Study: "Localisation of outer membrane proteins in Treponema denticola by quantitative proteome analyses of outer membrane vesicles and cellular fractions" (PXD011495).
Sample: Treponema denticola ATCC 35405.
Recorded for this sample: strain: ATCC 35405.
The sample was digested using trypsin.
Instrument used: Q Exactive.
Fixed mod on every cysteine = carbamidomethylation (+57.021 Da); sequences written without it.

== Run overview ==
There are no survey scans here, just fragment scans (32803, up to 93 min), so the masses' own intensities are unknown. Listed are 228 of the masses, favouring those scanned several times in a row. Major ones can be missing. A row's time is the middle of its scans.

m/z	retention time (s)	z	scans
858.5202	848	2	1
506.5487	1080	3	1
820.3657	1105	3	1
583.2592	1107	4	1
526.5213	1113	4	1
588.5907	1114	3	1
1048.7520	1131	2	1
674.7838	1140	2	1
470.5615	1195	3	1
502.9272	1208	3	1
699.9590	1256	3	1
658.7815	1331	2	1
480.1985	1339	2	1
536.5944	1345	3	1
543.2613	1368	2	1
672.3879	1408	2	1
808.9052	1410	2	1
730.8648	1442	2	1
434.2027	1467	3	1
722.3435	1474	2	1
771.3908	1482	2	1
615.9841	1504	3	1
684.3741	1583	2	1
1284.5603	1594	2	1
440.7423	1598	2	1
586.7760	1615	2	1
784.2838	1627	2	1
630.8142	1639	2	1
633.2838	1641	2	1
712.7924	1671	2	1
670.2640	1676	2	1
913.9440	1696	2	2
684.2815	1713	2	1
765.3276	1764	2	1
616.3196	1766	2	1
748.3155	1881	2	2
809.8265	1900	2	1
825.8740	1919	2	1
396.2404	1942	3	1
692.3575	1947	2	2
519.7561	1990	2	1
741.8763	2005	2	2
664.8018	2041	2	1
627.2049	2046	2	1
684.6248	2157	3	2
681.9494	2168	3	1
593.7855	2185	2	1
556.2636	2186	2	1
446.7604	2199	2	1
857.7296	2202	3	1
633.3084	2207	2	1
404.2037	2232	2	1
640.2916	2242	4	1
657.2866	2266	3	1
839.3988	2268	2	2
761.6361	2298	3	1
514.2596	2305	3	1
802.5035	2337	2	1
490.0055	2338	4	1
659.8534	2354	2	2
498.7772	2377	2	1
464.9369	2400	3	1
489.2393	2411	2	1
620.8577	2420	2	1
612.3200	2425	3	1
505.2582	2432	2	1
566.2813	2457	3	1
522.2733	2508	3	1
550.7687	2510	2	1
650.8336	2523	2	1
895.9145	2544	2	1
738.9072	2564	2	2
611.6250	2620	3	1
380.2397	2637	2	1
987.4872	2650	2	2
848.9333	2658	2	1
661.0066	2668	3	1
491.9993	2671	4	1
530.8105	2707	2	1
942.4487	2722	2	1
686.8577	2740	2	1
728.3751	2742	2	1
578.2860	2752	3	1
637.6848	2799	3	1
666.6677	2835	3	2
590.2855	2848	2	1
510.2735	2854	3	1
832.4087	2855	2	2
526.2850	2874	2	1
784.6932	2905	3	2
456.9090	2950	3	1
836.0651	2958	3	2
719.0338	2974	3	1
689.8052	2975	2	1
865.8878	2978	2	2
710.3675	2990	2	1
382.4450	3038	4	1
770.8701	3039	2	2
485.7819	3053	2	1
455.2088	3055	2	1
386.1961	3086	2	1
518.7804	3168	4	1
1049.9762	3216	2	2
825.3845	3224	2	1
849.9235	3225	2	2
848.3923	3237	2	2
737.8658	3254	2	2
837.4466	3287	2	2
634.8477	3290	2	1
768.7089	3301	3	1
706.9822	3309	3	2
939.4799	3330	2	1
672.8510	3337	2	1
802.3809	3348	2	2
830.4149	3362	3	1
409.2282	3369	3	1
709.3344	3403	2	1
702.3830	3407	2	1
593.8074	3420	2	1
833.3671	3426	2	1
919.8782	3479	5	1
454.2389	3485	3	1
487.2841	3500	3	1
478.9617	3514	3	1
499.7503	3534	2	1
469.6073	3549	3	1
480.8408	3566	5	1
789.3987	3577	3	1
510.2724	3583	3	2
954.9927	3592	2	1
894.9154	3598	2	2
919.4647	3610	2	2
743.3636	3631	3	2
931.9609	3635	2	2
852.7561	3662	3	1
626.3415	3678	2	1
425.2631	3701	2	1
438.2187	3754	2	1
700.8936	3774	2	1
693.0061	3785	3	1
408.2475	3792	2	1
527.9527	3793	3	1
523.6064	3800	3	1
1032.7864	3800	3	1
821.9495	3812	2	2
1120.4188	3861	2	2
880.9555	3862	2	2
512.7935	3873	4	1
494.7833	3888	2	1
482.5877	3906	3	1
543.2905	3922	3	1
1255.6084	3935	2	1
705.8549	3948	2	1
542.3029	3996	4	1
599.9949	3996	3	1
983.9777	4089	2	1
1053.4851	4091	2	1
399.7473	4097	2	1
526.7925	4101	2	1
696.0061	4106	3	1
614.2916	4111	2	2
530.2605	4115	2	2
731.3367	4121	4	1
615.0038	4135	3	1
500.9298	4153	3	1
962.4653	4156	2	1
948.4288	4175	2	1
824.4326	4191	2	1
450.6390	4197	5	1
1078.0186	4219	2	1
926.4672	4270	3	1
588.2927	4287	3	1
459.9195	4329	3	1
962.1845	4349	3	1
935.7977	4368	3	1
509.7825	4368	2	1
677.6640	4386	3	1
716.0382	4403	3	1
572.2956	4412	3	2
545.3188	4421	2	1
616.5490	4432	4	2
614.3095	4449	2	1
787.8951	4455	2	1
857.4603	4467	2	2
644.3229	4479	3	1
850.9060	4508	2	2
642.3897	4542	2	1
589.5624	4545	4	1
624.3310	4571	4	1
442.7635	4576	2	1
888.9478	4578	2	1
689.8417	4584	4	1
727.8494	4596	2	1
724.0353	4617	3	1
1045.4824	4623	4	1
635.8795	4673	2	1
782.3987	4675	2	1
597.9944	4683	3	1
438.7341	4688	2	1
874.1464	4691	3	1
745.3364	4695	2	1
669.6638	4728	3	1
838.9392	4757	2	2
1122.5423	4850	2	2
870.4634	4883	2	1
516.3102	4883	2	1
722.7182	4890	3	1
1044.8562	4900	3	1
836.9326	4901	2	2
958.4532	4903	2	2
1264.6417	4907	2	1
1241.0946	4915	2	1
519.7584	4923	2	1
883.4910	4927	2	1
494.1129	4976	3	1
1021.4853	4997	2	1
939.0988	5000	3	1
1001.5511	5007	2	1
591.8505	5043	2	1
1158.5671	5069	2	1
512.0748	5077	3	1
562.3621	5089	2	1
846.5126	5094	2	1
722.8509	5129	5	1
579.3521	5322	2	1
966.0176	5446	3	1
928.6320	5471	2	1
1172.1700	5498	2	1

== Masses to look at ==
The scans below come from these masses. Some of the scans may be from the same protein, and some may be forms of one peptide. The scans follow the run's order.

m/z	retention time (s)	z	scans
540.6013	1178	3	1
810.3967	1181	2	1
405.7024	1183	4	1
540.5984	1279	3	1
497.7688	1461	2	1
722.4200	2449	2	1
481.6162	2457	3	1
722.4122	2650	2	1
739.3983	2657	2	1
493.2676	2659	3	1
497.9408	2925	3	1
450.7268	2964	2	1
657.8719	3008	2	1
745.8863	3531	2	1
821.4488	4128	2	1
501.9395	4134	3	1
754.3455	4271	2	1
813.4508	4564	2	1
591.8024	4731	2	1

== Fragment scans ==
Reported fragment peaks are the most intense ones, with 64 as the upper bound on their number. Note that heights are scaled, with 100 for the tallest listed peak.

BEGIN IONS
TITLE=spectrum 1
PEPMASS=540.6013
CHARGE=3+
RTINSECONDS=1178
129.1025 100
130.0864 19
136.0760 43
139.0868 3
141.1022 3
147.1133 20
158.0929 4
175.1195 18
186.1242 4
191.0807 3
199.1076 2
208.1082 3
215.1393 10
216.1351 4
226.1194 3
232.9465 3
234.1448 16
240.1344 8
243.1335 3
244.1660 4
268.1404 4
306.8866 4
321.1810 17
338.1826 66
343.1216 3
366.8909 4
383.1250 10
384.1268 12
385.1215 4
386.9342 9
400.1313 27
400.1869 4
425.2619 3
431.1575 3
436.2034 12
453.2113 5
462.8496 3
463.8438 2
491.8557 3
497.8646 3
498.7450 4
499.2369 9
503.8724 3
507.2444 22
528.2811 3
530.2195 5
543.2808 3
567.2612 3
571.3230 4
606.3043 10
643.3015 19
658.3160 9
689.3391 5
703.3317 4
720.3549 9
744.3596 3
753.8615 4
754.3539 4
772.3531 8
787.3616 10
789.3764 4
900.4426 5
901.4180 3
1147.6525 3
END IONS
First choice: IEERDEKNVADSSK, near certain
Protein: Trypsin domain/PDZ domain protein (TDE_2300, Q73KB9)
Ions assigned: y1 = 147.1133; y2 = 234.1448; y3 = 321.1810; y4 = 436.2034; y5 = 507.2444; y6 = 606.3043; y7 = 720.3549; y12++ = 689.3391; y13++ = 753.8615; b2 = 243.1335; b4 = 528.2811; b5 = 643.3015; b6 = 772.3531; b7 = 900.4426; y1-H2O = 129.1025; y1-NH3 = 130.0864; y2-H2O = 216.1351; y7-NH3 = 703.3317; b8-H2O++ = 498.7450; b8-NH3++ = 499.2369; a2 = 215.1393; a6 = 744.3596; internal NVAD = 400.1869; internal EERD = 530.2195

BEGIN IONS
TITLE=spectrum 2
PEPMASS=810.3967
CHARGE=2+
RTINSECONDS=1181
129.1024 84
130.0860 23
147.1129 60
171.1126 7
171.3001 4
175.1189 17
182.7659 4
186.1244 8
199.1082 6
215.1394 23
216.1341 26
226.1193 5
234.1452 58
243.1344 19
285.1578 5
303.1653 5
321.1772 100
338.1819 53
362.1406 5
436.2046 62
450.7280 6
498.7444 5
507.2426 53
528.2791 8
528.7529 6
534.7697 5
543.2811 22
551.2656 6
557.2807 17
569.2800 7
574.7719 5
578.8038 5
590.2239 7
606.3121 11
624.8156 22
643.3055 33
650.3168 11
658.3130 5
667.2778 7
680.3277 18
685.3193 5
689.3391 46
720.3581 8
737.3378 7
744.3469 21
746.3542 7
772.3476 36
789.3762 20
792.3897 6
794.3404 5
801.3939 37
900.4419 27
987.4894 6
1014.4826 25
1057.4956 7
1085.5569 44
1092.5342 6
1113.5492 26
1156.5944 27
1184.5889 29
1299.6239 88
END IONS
Same neutral mass as scan 1, at another charge and at about the same time. The peaks in common include that scan's y1, y2, y3, y4, y5, y6, y7 and y12++.
First choice: IEERDEKNVADSSK, near certain
Protein: Trypsin domain/PDZ domain protein (TDE_2300, Q73KB9)
Ions assigned: y1 = 147.1129; y2 = 234.1452; y3 = 321.1772; y4 = 436.2046; y5 = 507.2426; y6 = 606.3121; y7 = 720.3581; y10 = 1092.5342; y11++ = 624.8156; y12++ = 689.3391; b2 = 243.1344; b4 = 528.2791; b5 = 643.3055; b6 = 772.3476; b7 = 900.4419; b7++ = 450.7280; b8 = 1014.4826; b9 = 1113.5492; b9++ = 557.2807; b10 = 1184.5889; b11 = 1299.6239; b11++ = 650.3168; b13++ = 737.3378; y1-H2O = 129.1024; y1-NH3 = 130.0860; y2-H2O = 216.1341; y3-H2O = 303.1653; y12-H2O++ = 680.3277; b8-H2O++ = 498.7444; b12-NH3++ = 685.3193; a2 = 215.1394; a9 = 1085.5569; a10 = 1156.5944; precursor-H2O++ = 801.3939; internal VA = 171.1126; internal NVA = 285.1578

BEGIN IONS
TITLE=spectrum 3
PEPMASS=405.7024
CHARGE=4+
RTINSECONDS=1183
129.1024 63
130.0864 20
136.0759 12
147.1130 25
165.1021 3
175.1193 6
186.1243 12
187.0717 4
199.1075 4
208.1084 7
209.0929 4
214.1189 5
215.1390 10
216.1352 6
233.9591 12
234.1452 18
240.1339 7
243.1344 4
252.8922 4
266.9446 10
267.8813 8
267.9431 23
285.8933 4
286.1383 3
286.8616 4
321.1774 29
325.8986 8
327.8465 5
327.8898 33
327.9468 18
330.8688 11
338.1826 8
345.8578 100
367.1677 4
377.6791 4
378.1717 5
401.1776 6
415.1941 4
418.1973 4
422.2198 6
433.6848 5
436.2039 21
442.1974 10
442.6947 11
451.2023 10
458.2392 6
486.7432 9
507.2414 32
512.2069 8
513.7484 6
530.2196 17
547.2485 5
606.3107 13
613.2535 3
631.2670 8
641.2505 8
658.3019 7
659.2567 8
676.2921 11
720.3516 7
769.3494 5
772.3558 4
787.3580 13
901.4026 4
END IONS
The same neutral mass as scan 1, in a different charge state and at about the same time. Shared peaks include scan 1's b6, y1, y2, y3, y4, y5, y6 and y7.
First choice: IEERDEKNVADSSK, near certain
Protein: Trypsin domain/PDZ domain protein (TDE_2300, Q73KB9)
Ions assigned: y1 = 147.1130; y2 = 234.1452; y3 = 321.1774; y4 = 436.2039; y5 = 507.2414; y6 = 606.3107; y7 = 720.3516; b2 = 243.1344; b6 = 772.3558; y1-H2O = 129.1024; y1-NH3 = 130.0864; y2-H2O = 216.1352; y4-H2O = 418.1973; a2 = 215.1390; internal VAD = 286.1383; internal ERD = 401.1776; internal EER = 415.1941; internal EERD = 530.2196

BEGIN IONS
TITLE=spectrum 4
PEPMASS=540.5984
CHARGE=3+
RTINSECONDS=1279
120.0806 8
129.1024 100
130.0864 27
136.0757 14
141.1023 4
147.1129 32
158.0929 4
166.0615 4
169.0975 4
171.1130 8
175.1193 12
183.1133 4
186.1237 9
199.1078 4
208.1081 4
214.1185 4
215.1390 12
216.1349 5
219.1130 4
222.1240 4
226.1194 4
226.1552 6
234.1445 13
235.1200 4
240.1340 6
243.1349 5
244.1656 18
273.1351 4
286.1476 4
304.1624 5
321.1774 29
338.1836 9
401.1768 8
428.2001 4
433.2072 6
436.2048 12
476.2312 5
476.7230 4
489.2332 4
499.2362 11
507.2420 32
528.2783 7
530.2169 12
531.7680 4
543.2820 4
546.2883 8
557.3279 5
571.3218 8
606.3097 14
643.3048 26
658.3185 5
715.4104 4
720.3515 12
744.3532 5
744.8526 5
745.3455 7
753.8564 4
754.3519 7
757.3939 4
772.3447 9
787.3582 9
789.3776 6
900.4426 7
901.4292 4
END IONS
The same neutral mass as scan 2, in a different charge state, but 2 min later. Shared peaks include that scan's b7, y1, y2, y3, y4, y5, y6 and y7.
First choice: IEERDEKNVADSSK, near certain
Protein: Trypsin domain/PDZ domain protein (TDE_2300, Q73KB9)
Ions assigned: y1 = 147.1129; y2 = 234.1445; y3 = 321.1774; y4 = 436.2048; y5 = 507.2420; y6 = 606.3097; y7 = 720.3515; y13++ = 753.8564; b2 = 243.1349; b4 = 528.2783; b5 = 643.3048; b6 = 772.3447; b7 = 900.4426; y1-H2O = 129.1024; y1-NH3 = 130.0864; y2-H2O = 216.1349; y5-H2O = 489.2332; y13-H2O++ = 744.8526; y13-NH3++ = 745.3455; b8-NH3++ = 499.2362; a2 = 215.1390; a6 = 744.3532; internal VA = 171.1130; internal NV-CO = 186.1237; internal NV = 214.1185; internal ERD = 401.1768; internal EERD = 530.2169; y13++ 13C = 754.3519

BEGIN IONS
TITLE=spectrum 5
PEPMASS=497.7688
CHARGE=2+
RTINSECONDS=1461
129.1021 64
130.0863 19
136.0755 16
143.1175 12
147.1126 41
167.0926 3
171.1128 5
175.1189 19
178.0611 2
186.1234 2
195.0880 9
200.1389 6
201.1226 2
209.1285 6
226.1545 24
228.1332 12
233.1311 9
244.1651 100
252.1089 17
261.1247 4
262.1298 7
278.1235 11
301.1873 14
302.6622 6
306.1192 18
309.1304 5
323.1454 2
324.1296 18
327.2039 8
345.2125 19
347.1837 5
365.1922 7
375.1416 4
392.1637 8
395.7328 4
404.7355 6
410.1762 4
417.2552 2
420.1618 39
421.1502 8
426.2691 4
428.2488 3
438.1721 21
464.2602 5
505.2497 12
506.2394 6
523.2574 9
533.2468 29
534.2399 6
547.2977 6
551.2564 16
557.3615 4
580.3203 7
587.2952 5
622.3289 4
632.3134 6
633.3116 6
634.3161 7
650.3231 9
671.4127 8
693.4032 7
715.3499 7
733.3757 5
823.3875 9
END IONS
First choice: EGHNLVTPK, near certain
Protein: Trypsin domain/PDZ domain protein (TDE_2300, Q73KB9)
Ions assigned: y1 = 147.1126; y2 = 244.1651; y3 = 345.2125; y5 = 557.3615; y6 = 671.4127; y7++ = 404.7355; b3 = 324.1296; b4 = 438.1721; b5 = 551.2564; b6 = 650.3231; y1-H2O = 129.1021; y1-NH3 = 130.0863; y2-H2O = 226.1545; y3-H2O = 327.2039; y4-H2O = 426.2691; y7-H2O++ = 395.7328; b3-H2O = 306.1192; b4-H2O = 420.1618; b4-NH3 = 421.1502; b5-H2O = 533.2468; b6-H2O = 632.3134; a4 = 410.1762; a5 = 523.2574; a6 = 622.3289; internal GH-CO = 167.0926; internal GH = 195.0880; internal NL-CO = 200.1389; internal VT = 201.1226; internal NL = 228.1332; internal HN = 252.1089; internal GHN = 309.1304; internal HNL = 365.1922; internal NLVT = 428.2488; internal HNLV = 464.2602

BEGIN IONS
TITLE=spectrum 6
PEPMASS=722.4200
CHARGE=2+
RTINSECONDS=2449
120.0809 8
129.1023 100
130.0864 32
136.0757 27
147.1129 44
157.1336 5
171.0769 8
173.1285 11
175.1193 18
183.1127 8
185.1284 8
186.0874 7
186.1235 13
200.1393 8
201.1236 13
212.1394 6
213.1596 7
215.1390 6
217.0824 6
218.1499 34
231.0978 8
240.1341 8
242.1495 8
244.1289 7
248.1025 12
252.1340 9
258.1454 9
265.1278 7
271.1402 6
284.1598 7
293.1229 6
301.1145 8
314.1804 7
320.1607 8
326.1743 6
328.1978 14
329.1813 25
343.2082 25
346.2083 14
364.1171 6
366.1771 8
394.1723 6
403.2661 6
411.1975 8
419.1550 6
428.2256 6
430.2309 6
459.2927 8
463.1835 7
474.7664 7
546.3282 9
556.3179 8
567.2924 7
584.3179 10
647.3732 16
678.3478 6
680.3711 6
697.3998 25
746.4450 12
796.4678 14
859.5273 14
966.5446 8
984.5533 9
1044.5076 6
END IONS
First choice: KGQNGVLVTSLQAK selected as M+1, near certain
Protein: Trypsin domain/PDZ domain protein (TDE_2300, Q73KB9)
Ions assigned: y1 = 147.1129; y2 = 218.1499; y3 = 346.2083; y4 = 459.2927; y5 = 546.3282; y6 = 647.3732; y7 = 746.4450; y8 = 859.5273; b2 = 186.1235; b3 = 314.1804; b4 = 428.2256; b6 = 584.3179; b7 = 697.3998; b8 = 796.4678; b10 = 984.5533; y1-H2O = 129.1023; y1-NH3 = 130.0864; y2-H2O = 200.1393; y2-NH3 = 201.1236; y3-H2O = 328.1978; y3-NH3 = 329.1813; b4-NH3 = 411.1975; b6-NH3 = 567.2924; b7-NH3 = 680.3711; b10-H2O = 966.5446; a6 = 556.3179; internal GQ = 186.0874; internal VL = 213.1596; internal LQ = 242.1495; internal NGV = 271.1402; internal TSLQ = 430.2309

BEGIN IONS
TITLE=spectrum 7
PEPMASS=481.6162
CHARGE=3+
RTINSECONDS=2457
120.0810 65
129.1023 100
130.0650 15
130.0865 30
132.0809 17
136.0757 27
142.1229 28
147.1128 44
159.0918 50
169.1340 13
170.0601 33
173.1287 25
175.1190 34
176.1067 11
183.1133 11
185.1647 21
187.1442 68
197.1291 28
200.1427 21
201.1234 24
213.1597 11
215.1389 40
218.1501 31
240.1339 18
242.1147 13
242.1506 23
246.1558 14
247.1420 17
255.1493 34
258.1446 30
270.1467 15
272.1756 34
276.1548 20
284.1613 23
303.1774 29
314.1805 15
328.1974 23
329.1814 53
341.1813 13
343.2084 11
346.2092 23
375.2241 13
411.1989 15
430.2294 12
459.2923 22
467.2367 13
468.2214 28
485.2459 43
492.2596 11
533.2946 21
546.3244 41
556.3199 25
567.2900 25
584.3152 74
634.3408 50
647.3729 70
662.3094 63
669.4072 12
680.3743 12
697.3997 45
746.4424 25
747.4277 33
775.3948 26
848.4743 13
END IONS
First choice: KGQNGVLVTSLQAK, near certain
Protein: Trypsin domain/PDZ domain protein (TDE_2300, Q73KB9)
Ions assigned: y1 = 147.1128; y2 = 218.1501; y3 = 346.2092; y4 = 459.2923; y5 = 546.3244; y6 = 647.3729; y7 = 746.4424; b3 = 314.1805; b5 = 485.2459; b6 = 584.3152; b7 = 697.3997; y1-H2O = 129.1023; y1-NH3 = 130.0865; y2-NH3 = 201.1234; y3-H2O = 328.1974; y3-NH3 = 329.1814; b4-NH3 = 411.1989; b5-H2O = 467.2367; b5-NH3 = 468.2214; b6-NH3 = 567.2900; b7-NH3 = 680.3743; a6 = 556.3199; a7 = 669.4072; internal TSLQ = 430.2294

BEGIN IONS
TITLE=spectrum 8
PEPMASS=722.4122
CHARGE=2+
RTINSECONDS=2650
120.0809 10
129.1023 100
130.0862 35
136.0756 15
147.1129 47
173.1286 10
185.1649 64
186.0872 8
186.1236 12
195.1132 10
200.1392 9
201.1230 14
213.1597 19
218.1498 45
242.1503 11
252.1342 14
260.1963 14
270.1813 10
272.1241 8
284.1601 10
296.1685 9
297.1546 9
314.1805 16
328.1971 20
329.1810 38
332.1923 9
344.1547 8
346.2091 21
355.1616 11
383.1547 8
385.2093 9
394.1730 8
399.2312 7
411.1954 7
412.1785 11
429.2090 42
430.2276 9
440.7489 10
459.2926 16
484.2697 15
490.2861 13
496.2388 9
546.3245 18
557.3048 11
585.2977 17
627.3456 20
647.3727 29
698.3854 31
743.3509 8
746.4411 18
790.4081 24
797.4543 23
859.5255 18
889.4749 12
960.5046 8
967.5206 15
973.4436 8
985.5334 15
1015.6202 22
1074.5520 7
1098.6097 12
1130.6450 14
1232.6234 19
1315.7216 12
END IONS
Relative to scan 7, the neutral mass is about 0.98 Da heavier. Shared peaks include scan 7's b3, y1, y2, y3, y4, y5, y6 and y7. Moved by the same mass: scan 7's b6 to 585.2977, b7 to 698.3854.
First choice: KGQN(deam)GVLVTSLQAK, near certain
Protein: Trypsin domain/PDZ domain protein (TDE_2300, Q73KB9)
Ions assigned: y1 = 147.1129; y2 = 218.1498; y3 = 346.2091; y4 = 459.2926; y5 = 546.3245; y6 = 647.3727; y7 = 746.4411; y8 = 859.5255; y10 = 1015.6202; y11 = 1130.6450; y13 = 1315.7216; b2 = 186.1236; b3 = 314.1805; b4 = 429.2090; b6 = 585.2977; b7 = 698.3854; b8 = 797.4543; b8++ = 399.2312; b10 = 985.5334; b11 = 1098.6097; y1-H2O = 129.1023; y1-NH3 = 130.0862; y2-H2O = 200.1392; y2-NH3 = 201.1230; y3-H2O = 328.1971; y3-NH3 = 329.1810; b3-H2O = 296.1685; b3-NH3 = 297.1546; b4-H2O = 411.1954; b4-NH3 = 412.1785; b9-H2O++ = 440.7489; b10-H2O = 967.5206; a6 = 557.3048; internal VL-CO = 185.1649; internal GQ = 186.0872; internal VL = 213.1597; internal LQ = 242.1503; internal GVL = 270.1813; internal N(deam)GV = 272.1241; internal N(deam)GVL = 385.2093; internal TSLQ = 430.2276

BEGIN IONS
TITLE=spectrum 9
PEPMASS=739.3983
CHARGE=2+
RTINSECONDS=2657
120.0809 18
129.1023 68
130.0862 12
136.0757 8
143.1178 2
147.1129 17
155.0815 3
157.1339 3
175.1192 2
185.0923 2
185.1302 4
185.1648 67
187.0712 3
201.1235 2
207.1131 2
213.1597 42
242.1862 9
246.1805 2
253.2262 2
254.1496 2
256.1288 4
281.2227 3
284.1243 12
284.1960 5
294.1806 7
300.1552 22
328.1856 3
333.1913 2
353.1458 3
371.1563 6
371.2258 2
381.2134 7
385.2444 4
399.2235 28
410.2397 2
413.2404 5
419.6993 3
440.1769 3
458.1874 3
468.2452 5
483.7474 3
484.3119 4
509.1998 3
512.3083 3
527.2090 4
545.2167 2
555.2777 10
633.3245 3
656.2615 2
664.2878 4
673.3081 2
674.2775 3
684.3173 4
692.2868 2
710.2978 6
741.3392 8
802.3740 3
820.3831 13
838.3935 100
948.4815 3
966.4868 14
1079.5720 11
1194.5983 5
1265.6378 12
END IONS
First choice: VIADLKPGESSSFK, near certain
Protein: Trypsin domain/PDZ domain protein (TDE_2300, Q73KB9)
Ions assigned: y1 = 147.1129; y2 = 294.1806; y3 = 381.2134; y4 = 468.2452; y5 = 555.2777; y6 = 684.3173; y7 = 741.3392; y8 = 838.3935; y8++ = 419.6993; y9 = 966.4868; y9++ = 483.7474; y10 = 1079.5720; y11 = 1194.5983; y12 = 1265.6378; y12++ = 633.3245; b2 = 213.1597; b3 = 284.1960; b4 = 399.2235; b5 = 512.3083; y1-H2O = 129.1023; y1-NH3 = 130.0862; y8-H2O = 820.3831; y9-H2O = 948.4815; a2 = 185.1648; a4 = 371.2258; a5 = 484.3119; internal PG = 155.0815; internal IA-CO = 157.1339; internal IA = 185.1302; internal AD = 187.0712; internal LK = 242.1862; internal PGE = 284.1243; internal IAD = 300.1552; internal PGES = 371.1563; internal IADL = 413.2404; internal PGESS = 458.1874; internal PGESSS = 545.2167; Imm-F = 120.0809

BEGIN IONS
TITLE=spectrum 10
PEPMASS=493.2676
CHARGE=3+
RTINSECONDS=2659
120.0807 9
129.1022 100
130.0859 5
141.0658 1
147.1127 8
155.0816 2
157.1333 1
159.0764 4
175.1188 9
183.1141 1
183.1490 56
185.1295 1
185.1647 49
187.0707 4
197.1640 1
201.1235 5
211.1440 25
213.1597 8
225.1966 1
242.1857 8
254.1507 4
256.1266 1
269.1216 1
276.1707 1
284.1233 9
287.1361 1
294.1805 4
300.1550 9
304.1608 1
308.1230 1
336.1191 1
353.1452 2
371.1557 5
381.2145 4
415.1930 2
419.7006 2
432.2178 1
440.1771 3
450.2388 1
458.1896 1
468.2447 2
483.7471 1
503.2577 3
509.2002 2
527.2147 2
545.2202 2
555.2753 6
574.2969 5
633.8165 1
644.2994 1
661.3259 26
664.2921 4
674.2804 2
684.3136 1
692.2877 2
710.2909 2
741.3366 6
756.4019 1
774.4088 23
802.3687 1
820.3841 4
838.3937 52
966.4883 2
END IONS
The same neutral mass as scan 9, in a different charge state and at about the same time. Recurring here: scan 9's y4, y5, y6, y7, y8, y8++, y9 and y9++.
First choice: VIADLKPGESSSFK, near certain
Protein: Trypsin domain/PDZ domain protein (TDE_2300, Q73KB9)
Ions assigned: y1 = 147.1127; y2 = 294.1805; y3 = 381.2145; y4 = 468.2447; y5 = 555.2753; y6 = 684.3136; y7 = 741.3366; y8 = 838.3937; y8++ = 419.7006; y9 = 966.4883; y9++ = 483.7471; b2 = 213.1597; y1-H2O = 129.1022; y1-NH3 = 130.0859; y2-H2O = 276.1707; y4-H2O = 450.2388; y8-H2O = 820.3841; a2 = 185.1647; internal PGE = 284.1233; internal IAD = 300.1550; internal PGES = 371.1557; internal PGESS = 458.1896; internal PGESSS = 545.2202; Imm-F = 120.0807

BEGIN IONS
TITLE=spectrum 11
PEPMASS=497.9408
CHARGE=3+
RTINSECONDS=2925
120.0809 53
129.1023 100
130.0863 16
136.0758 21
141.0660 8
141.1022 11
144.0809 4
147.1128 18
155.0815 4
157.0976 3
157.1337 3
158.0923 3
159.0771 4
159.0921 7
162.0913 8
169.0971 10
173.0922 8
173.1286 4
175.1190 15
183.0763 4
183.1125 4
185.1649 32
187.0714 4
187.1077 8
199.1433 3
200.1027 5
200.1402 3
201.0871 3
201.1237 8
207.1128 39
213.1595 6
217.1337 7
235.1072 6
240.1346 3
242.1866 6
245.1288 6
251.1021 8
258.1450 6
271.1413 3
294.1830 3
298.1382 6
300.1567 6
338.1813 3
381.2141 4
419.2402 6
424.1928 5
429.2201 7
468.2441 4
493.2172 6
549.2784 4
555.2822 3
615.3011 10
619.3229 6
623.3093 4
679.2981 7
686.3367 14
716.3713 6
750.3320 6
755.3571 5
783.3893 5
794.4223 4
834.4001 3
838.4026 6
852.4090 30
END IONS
Against scan 9, this peptide measures about 14.02 Da heavier. Recurring here: that scan's b2, y1, y2, y3, y4 and y5. Shifted by that mass: scan 9's y7 to 755.3571, y8 to 852.4090.
First choice: VIADLKPGE(me)SSSFK, very likely
Protein: Trypsin domain/PDZ domain protein (TDE_2300, Q73KB9)
Ions assigned: y1 = 147.1128; y2 = 294.1830; y3 = 381.2141; y4 = 468.2441; y5 = 555.2822; y7 = 755.3571; y8 = 852.4090; b2 = 213.1595; y1-H2O = 129.1023; y1-NH3 = 130.0863; y8-H2O = 834.4001; a2 = 185.1649; internal PGE(me) = 298.1382; internal IAD = 300.1567; Imm-F = 120.0809

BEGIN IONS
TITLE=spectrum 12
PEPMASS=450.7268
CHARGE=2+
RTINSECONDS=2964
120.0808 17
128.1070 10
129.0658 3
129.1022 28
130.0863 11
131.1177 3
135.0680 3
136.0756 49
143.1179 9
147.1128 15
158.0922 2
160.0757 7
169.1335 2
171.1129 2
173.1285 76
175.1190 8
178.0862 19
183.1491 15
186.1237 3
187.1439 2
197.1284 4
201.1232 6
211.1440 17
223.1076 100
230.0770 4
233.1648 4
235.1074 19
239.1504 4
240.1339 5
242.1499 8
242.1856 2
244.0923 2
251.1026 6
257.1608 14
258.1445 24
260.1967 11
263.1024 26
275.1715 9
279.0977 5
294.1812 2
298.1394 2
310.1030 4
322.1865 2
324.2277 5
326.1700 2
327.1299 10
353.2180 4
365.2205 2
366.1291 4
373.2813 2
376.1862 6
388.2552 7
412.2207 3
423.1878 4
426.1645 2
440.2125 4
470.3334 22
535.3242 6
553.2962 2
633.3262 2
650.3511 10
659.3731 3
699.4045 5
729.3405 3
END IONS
First choice: SYDFLQK, near certain
Protein: Glycosyl transferase, group 2 family protein (TDE_1419, Q73MT8)
Ions assigned: y1 = 147.1128; y2 = 275.1715; y3 = 388.2552; y4 = 535.3242; y5 = 650.3511; b2 = 251.1026; b3 = 366.1291; y1-H2O = 129.1022; y1-NH3 = 130.0863; y2-H2O = 257.1608; y2-NH3 = 258.1445; y5-NH3 = 633.3262; a2 = 223.1076; internal DFL = 376.1862; internal YDF = 426.1645; Imm-F = 120.0808; Imm-Y = 136.0756

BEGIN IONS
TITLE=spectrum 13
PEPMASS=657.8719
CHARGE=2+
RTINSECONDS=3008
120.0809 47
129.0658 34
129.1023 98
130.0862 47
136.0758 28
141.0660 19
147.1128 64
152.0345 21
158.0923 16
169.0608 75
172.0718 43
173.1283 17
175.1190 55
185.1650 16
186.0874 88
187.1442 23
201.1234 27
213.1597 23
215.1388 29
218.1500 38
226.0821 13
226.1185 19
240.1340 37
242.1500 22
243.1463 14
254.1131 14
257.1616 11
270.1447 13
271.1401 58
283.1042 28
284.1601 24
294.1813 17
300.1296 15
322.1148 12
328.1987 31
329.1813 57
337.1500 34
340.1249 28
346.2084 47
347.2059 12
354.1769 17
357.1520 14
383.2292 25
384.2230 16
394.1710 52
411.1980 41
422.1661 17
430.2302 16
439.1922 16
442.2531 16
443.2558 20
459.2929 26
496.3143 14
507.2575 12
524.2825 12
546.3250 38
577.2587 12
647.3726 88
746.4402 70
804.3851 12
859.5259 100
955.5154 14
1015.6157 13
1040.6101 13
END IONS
Against scan 7, this peptide measures about 128.10 Da lighter. Shared peaks include that scan's y1, y2, y3, y4, y5, y6 and y7. Shifted by that mass: scan 7's b3 to 186.0874 (b2 here), b5 to 357.1520 (b4 here).
First choice: GQNGVLVTSLQAK, near certain
Protein: Trypsin domain/PDZ domain protein (TDE_2300, Q73KB9)
Ions assigned: y1 = 147.1128; y2 = 218.1500; y3 = 346.2084; y4 = 459.2929; y5 = 546.3250; y6 = 647.3726; y7 = 746.4402; y8 = 859.5259; y10 = 1015.6157; b2 = 186.0874; b3 = 300.1296; b4 = 357.1520; y1-H2O = 129.1023; y1-NH3 = 130.0862; y2-NH3 = 201.1234; y3-H2O = 328.1987; y3-NH3 = 329.1813; b2-NH3 = 169.0608; b3-NH3 = 283.1042; b4-NH3 = 340.1249; b5-NH3 = 439.1922; a2 = 158.0923; internal NG = 172.0718; internal VL-CO = 185.1650; internal VL = 213.1597; internal LQ = 242.1500; internal NGV = 271.1401; internal NGVL = 384.2230; internal TSLQ = 430.2302

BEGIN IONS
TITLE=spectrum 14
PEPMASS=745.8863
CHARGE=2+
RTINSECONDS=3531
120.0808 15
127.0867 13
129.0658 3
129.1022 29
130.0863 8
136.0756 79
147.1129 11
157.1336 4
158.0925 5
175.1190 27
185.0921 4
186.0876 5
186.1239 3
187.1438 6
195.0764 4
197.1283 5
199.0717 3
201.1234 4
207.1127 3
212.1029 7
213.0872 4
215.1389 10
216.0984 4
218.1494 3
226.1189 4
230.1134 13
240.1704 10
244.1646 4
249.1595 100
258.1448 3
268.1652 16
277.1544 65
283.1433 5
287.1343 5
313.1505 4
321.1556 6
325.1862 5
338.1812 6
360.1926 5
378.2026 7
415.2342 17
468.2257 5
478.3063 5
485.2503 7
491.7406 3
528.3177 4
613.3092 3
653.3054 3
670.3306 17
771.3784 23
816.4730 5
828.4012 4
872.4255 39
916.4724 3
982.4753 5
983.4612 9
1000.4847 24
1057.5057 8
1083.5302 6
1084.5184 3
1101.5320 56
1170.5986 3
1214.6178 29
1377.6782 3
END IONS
First choice: IYITQTTGQFYR, near certain
Protein: Glycosyl transferase, group 2 family protein (TDE_1419, Q73MT8)
Ions assigned: y1 = 175.1190; y2 = 338.1812; y3 = 485.2503; y4 = 613.3092; y5 = 670.3306; y6 = 771.3784; y7 = 872.4255; y8 = 1000.4847; y9 = 1101.5320; y10 = 1214.6178; y11 = 1377.6782; b2 = 277.1544; y1-NH3 = 158.0925; y2-NH3 = 321.1556; y3-NH3 = 468.2257; y5-NH3 = 653.3054; y8-H2O = 982.4753; y8-NH3 = 983.4612; y8-H2O++ = 491.7406; y9-H2O = 1083.5302; a2 = 249.1595; internal GQ = 186.0876; internal IT-CO = 187.1438; internal IT-H2O = 197.1283; internal TQ-H2O = 212.1029; internal IT = 215.1389; internal TQ = 230.1134; internal TGQ = 287.1343; internal YIT-H2O = 360.1926; internal YIT = 378.2026; Imm-F = 120.0808; Imm-Y = 136.0756

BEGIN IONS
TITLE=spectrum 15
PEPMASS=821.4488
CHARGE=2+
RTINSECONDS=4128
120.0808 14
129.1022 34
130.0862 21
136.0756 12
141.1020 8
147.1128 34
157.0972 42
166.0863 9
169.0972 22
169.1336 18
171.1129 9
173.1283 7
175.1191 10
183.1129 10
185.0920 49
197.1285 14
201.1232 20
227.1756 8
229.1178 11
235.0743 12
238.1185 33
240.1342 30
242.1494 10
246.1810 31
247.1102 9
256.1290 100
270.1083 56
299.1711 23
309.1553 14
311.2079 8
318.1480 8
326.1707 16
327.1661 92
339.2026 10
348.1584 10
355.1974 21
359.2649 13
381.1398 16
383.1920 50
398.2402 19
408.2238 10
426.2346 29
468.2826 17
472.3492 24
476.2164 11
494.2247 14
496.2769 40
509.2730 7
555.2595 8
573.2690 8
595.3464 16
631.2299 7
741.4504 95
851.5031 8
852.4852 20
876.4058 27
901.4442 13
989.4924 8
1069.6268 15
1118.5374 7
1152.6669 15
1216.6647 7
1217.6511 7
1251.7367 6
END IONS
First choice: SPAAVM(ox)SLQPGDLIVK, near certain
Protein: Trypsin domain/PDZ domain protein (TDE_2300, Q73KB9)
Ions assigned: y1 = 147.1128; y2 = 246.1810; y3 = 359.2649; y4 = 472.3492; y7 = 741.4504; y10 = 1069.6268; y11 = 1216.6647; b2 = 185.0920; b3 = 256.1290; b4 = 327.1661; b5 = 426.2346; b6 = 573.2690; b9 = 901.4442; y1-H2O = 129.1022; y1-NH3 = 130.0862; y8-H2O = 851.5031; y8-NH3 = 852.4852; y11-CH4SO = 1152.6669; y12-CH4SO = 1251.7367; b3-H2O = 238.1185; b4-H2O = 309.1553; b5-H2O = 408.2238; b6-CH4SO = 509.2730; b6-H2O = 555.2595; a2 = 157.0972; a4 = 299.1711; a5 = 398.2402; internal PA-CO = 141.1020; internal PA = 169.0972; internal AV = 171.1129; internal SL-CO = 173.1283; internal SL-H2O = 183.1129; internal SL = 201.1232; internal LI = 227.1756; internal DL = 229.1178; internal M(ox)S = 235.0743; internal PAA = 240.1342; internal LQ = 242.1494; internal VM(ox) = 247.1102; internal PGD = 270.1083; internal AVM(ox) = 318.1480; internal LQP = 339.2026; internal M(ox)SL = 348.1584; internal PGDL = 383.1920; internal M(ox)SLQ = 476.2164; internal PGDLI = 496.2769; internal PGDLIV = 595.3464

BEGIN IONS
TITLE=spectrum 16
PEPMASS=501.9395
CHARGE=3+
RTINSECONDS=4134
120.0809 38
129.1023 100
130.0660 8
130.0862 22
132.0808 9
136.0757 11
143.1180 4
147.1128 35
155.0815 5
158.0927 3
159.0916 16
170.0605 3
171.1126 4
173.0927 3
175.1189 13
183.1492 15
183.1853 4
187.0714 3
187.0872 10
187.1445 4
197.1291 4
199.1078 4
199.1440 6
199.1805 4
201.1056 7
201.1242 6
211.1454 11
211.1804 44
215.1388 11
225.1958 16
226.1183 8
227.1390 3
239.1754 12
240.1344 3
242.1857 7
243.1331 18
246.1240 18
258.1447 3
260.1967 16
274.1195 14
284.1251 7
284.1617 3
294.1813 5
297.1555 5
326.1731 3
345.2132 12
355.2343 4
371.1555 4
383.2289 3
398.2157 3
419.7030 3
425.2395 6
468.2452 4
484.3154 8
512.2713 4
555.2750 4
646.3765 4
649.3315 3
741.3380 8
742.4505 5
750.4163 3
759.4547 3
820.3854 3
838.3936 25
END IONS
Against scan 9, this peptide measures about 26.01 Da heavier. Shared peaks include scan 9's y1, y2, y4, y5, y7, y8 and y8++. Shifted by that mass: that scan's b2 to 239.1754, b4 to 425.2395.
First choice: (+26)-VIADLKPGESSSFK, very likely
Protein: Trypsin domain/PDZ domain protein (TDE_2300, Q73KB9)
Ions assigned: y1 = 147.1128; y2 = 294.1813; y4 = 468.2452; y5 = 555.2750; y7 = 741.3380; y8 = 838.3936; y8++ = 419.7030; b2 = 239.1754; b4 = 425.2395; y1-H2O = 129.1023; y1-NH3 = 130.0862; y8-H2O = 820.3854; a2 = 211.1804; internal PGE = 284.1251; internal PGES = 371.1555; Imm-F = 120.0809

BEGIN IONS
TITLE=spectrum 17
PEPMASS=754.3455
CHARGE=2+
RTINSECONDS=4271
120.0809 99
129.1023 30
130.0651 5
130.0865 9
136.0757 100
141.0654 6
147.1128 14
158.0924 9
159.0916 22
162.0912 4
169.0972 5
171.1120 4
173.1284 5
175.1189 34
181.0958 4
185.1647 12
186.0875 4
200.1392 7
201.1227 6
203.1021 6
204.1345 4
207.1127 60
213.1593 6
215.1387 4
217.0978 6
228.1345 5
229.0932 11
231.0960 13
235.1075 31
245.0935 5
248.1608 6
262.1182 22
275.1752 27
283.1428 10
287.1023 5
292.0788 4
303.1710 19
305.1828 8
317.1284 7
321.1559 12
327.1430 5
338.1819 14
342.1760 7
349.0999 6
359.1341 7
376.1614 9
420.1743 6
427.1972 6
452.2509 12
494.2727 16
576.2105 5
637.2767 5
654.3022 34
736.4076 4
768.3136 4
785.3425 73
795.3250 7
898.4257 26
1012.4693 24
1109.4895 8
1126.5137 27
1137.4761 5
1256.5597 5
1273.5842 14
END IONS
First choice: AYFNNIMCGVYR, near certain
Protein: Glycosyl transferase, group 2 family protein (TDE_1419, Q73MT8)
Ions assigned: y1 = 175.1189; y2 = 338.1819; y4 = 494.2727; y5 = 654.3022; y6 = 785.3425; y7 = 898.4257; y8 = 1012.4693; y9 = 1126.5137; y10 = 1273.5842; b2 = 235.1075; y1-NH3 = 158.0924; y2-NH3 = 321.1559; y5-NH3 = 637.2767; y6-NH3 = 768.3136; y9-NH3 = 1109.4895; y10-NH3 = 1256.5597; b2-H2O = 217.0978; a2 = 207.1127; internal NI-CO = 200.1392; internal NI = 228.1345; internal NN = 229.0932; internal FN = 262.1182; internal MC = 292.0788; internal CGV = 317.1284; internal NNI = 342.1760; internal MCG = 349.0999; internal FNN = 376.1614; Imm-F = 120.0809; Imm-Y = 136.0757

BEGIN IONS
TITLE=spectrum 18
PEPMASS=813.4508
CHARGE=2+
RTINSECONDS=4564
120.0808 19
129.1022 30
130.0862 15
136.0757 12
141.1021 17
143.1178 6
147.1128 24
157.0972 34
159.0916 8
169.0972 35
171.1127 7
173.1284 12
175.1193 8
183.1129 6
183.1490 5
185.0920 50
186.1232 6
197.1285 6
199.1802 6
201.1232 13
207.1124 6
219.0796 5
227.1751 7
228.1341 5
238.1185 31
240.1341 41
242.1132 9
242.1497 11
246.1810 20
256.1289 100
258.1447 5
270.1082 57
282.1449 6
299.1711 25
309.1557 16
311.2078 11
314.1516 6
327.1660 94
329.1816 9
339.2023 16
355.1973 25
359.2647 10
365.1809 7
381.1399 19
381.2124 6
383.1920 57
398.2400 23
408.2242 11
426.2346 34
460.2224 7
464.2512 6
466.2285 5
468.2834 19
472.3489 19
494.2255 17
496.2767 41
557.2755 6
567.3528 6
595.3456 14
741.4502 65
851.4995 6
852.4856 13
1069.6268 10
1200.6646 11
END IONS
Against scan 15, the neutral mass is about 16.00 Da lighter. Recurring here: scan 15's b4, b5, y1, y2, y3, y4, y7 and y10. Shifted by that mass: scan 15's b6 to 557.2755, y11 to 1200.6646.
First choice: SPAAVMSLQPGDLIVK, near certain
Protein: Trypsin domain/PDZ domain protein (TDE_2300, Q73KB9)
Ions assigned: y1 = 147.1128; y2 = 246.1810; y3 = 359.2647; y4 = 472.3489; y7 = 741.4502; y10 = 1069.6268; y11 = 1200.6646; b2 = 185.0920; b3 = 256.1289; b4 = 327.1660; b5 = 426.2346; b6 = 557.2755; y1-H2O = 129.1022; y1-NH3 = 130.0862; y8-H2O = 851.4995; y8-NH3 = 852.4856; b3-H2O = 238.1185; b4-H2O = 309.1557; b5-H2O = 408.2242; a2 = 157.0972; a3 = 228.1341; a4 = 299.1711; a5 = 398.2400; internal PA-CO = 141.1021; internal AV-CO = 143.1178; internal PA = 169.0972; internal AV = 171.1127; internal SL-CO = 173.1284; internal SL-H2O = 183.1129; internal LI-CO = 199.1802; internal SL = 201.1232; internal MS = 219.0796; internal LI = 227.1751; internal PAA = 240.1341; internal LQ = 242.1497; internal PGD = 270.1082; internal SLQ = 329.1816; internal LQP = 339.2023; internal PGDL = 383.1920; internal MSLQ = 460.2224; internal PGDLI = 496.2767; internal PGDLIV = 595.3456

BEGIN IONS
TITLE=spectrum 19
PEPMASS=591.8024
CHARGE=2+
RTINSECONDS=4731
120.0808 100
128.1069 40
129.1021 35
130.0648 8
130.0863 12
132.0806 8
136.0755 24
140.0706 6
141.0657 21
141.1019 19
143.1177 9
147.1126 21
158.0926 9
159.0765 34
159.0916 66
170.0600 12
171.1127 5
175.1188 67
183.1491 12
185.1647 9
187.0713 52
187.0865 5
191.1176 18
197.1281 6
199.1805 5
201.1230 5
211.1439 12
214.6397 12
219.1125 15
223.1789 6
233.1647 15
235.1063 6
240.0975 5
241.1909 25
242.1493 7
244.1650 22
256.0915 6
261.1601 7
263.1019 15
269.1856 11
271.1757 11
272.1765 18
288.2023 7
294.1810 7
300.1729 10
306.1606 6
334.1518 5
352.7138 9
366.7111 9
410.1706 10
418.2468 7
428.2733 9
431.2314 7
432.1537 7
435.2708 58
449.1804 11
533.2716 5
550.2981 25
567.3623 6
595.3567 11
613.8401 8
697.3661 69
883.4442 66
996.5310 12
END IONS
First choice: GEIWFDFIR, near certain
Protein: Trypsin domain/PDZ domain protein (TDE_2300, Q73KB9)
Ions assigned: y1 = 175.1188; y2 = 288.2023; y3 = 435.2708; y4 = 550.2981; y5 = 697.3661; y6 = 883.4442; y7 = 996.5310; b2 = 187.0713; y1-NH3 = 158.0926; y2-NH3 = 271.1757; y3-NH3 = 418.2468; y4-NH3 = 533.2716; a2 = 159.0765; internal FI-CO = 233.1647; internal FD-CO = 235.1063; internal FI = 261.1601; internal FD = 263.1019; internal IW-CO = 272.1765; internal IW = 300.1729; internal WF-CO = 306.1606; internal WF = 334.1518; internal FDF = 410.1706; internal WFD = 449.1804; Imm-F = 120.0808; Imm-W = 159.0916

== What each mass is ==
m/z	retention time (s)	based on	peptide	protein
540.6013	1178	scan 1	IEERDEKNVADSSK	Trypsin domain/PDZ domain protein (Q73KB9)
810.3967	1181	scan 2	IEERDEKNVADSSK	Trypsin domain/PDZ domain protein (Q73KB9)
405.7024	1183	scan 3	IEERDEKNVADSSK	Trypsin domain/PDZ domain protein (Q73KB9)
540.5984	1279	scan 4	IEERDEKNVADSSK	Trypsin domain/PDZ domain protein (Q73KB9)
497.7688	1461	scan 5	EGHNLVTPK	Trypsin domain/PDZ domain protein (Q73KB9)
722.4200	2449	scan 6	KGQNGVLVTSLQAK selected as M+1	Trypsin domain/PDZ domain protein (Q73KB9)
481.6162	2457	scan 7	KGQNGVLVTSLQAK	Trypsin domain/PDZ domain protein (Q73KB9)
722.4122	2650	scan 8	KGQN(deam)GVLVTSLQAK	Trypsin domain/PDZ domain protein (Q73KB9)
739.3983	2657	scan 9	VIADLKPGESSSFK	Trypsin domain/PDZ domain protein (Q73KB9)
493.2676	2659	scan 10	VIADLKPGESSSFK	Trypsin domain/PDZ domain protein (Q73KB9)
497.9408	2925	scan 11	VIADLKPGE(me)SSSFK	Trypsin domain/PDZ domain protein (Q73KB9)
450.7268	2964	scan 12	SYDFLQK	Glycosyl transferase, group 2 family protein (Q73MT8)
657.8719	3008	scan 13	GQNGVLVTSLQAK	Trypsin domain/PDZ domain protein (Q73KB9)
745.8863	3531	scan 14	IYITQTTGQFYR	Glycosyl transferase, group 2 family protein (Q73MT8)
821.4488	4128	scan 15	SPAAVM(ox)SLQPGDLIVK	Trypsin domain/PDZ domain protein (Q73KB9)
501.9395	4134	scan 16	(+26)-VIADLKPGESSSFK	Trypsin domain/PDZ domain protein (Q73KB9)
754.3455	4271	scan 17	AYFNNIMCGVYR	Glycosyl transferase, group 2 family protein (Q73MT8)
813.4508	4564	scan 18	SPAAVMSLQPGDLIVK	Trypsin domain/PDZ domain protein (Q73KB9)
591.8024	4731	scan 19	GEIWFDFIR	Trypsin domain/PDZ domain protein (Q73KB9)

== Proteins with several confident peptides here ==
- Scans 1, 2, 3, 4, 5, 6, 7, 8, 9, 10, 11, 13, 15, 16, 18 and 19: 7 peptides of Trypsin domain/PDZ domain protein (TDE_2300, Q73KB9). These scans cover residues 361-374, 388-401, 423-452 and 473-490 of its 493 residues.
- Scans 12, 14 and 17: 3 peptides of Glycosyl transferase, group 2 family protein (TDE_1419, Q73MT8). These scans cover residues 108-114, 157-168 and 208-219 of its 345 residues.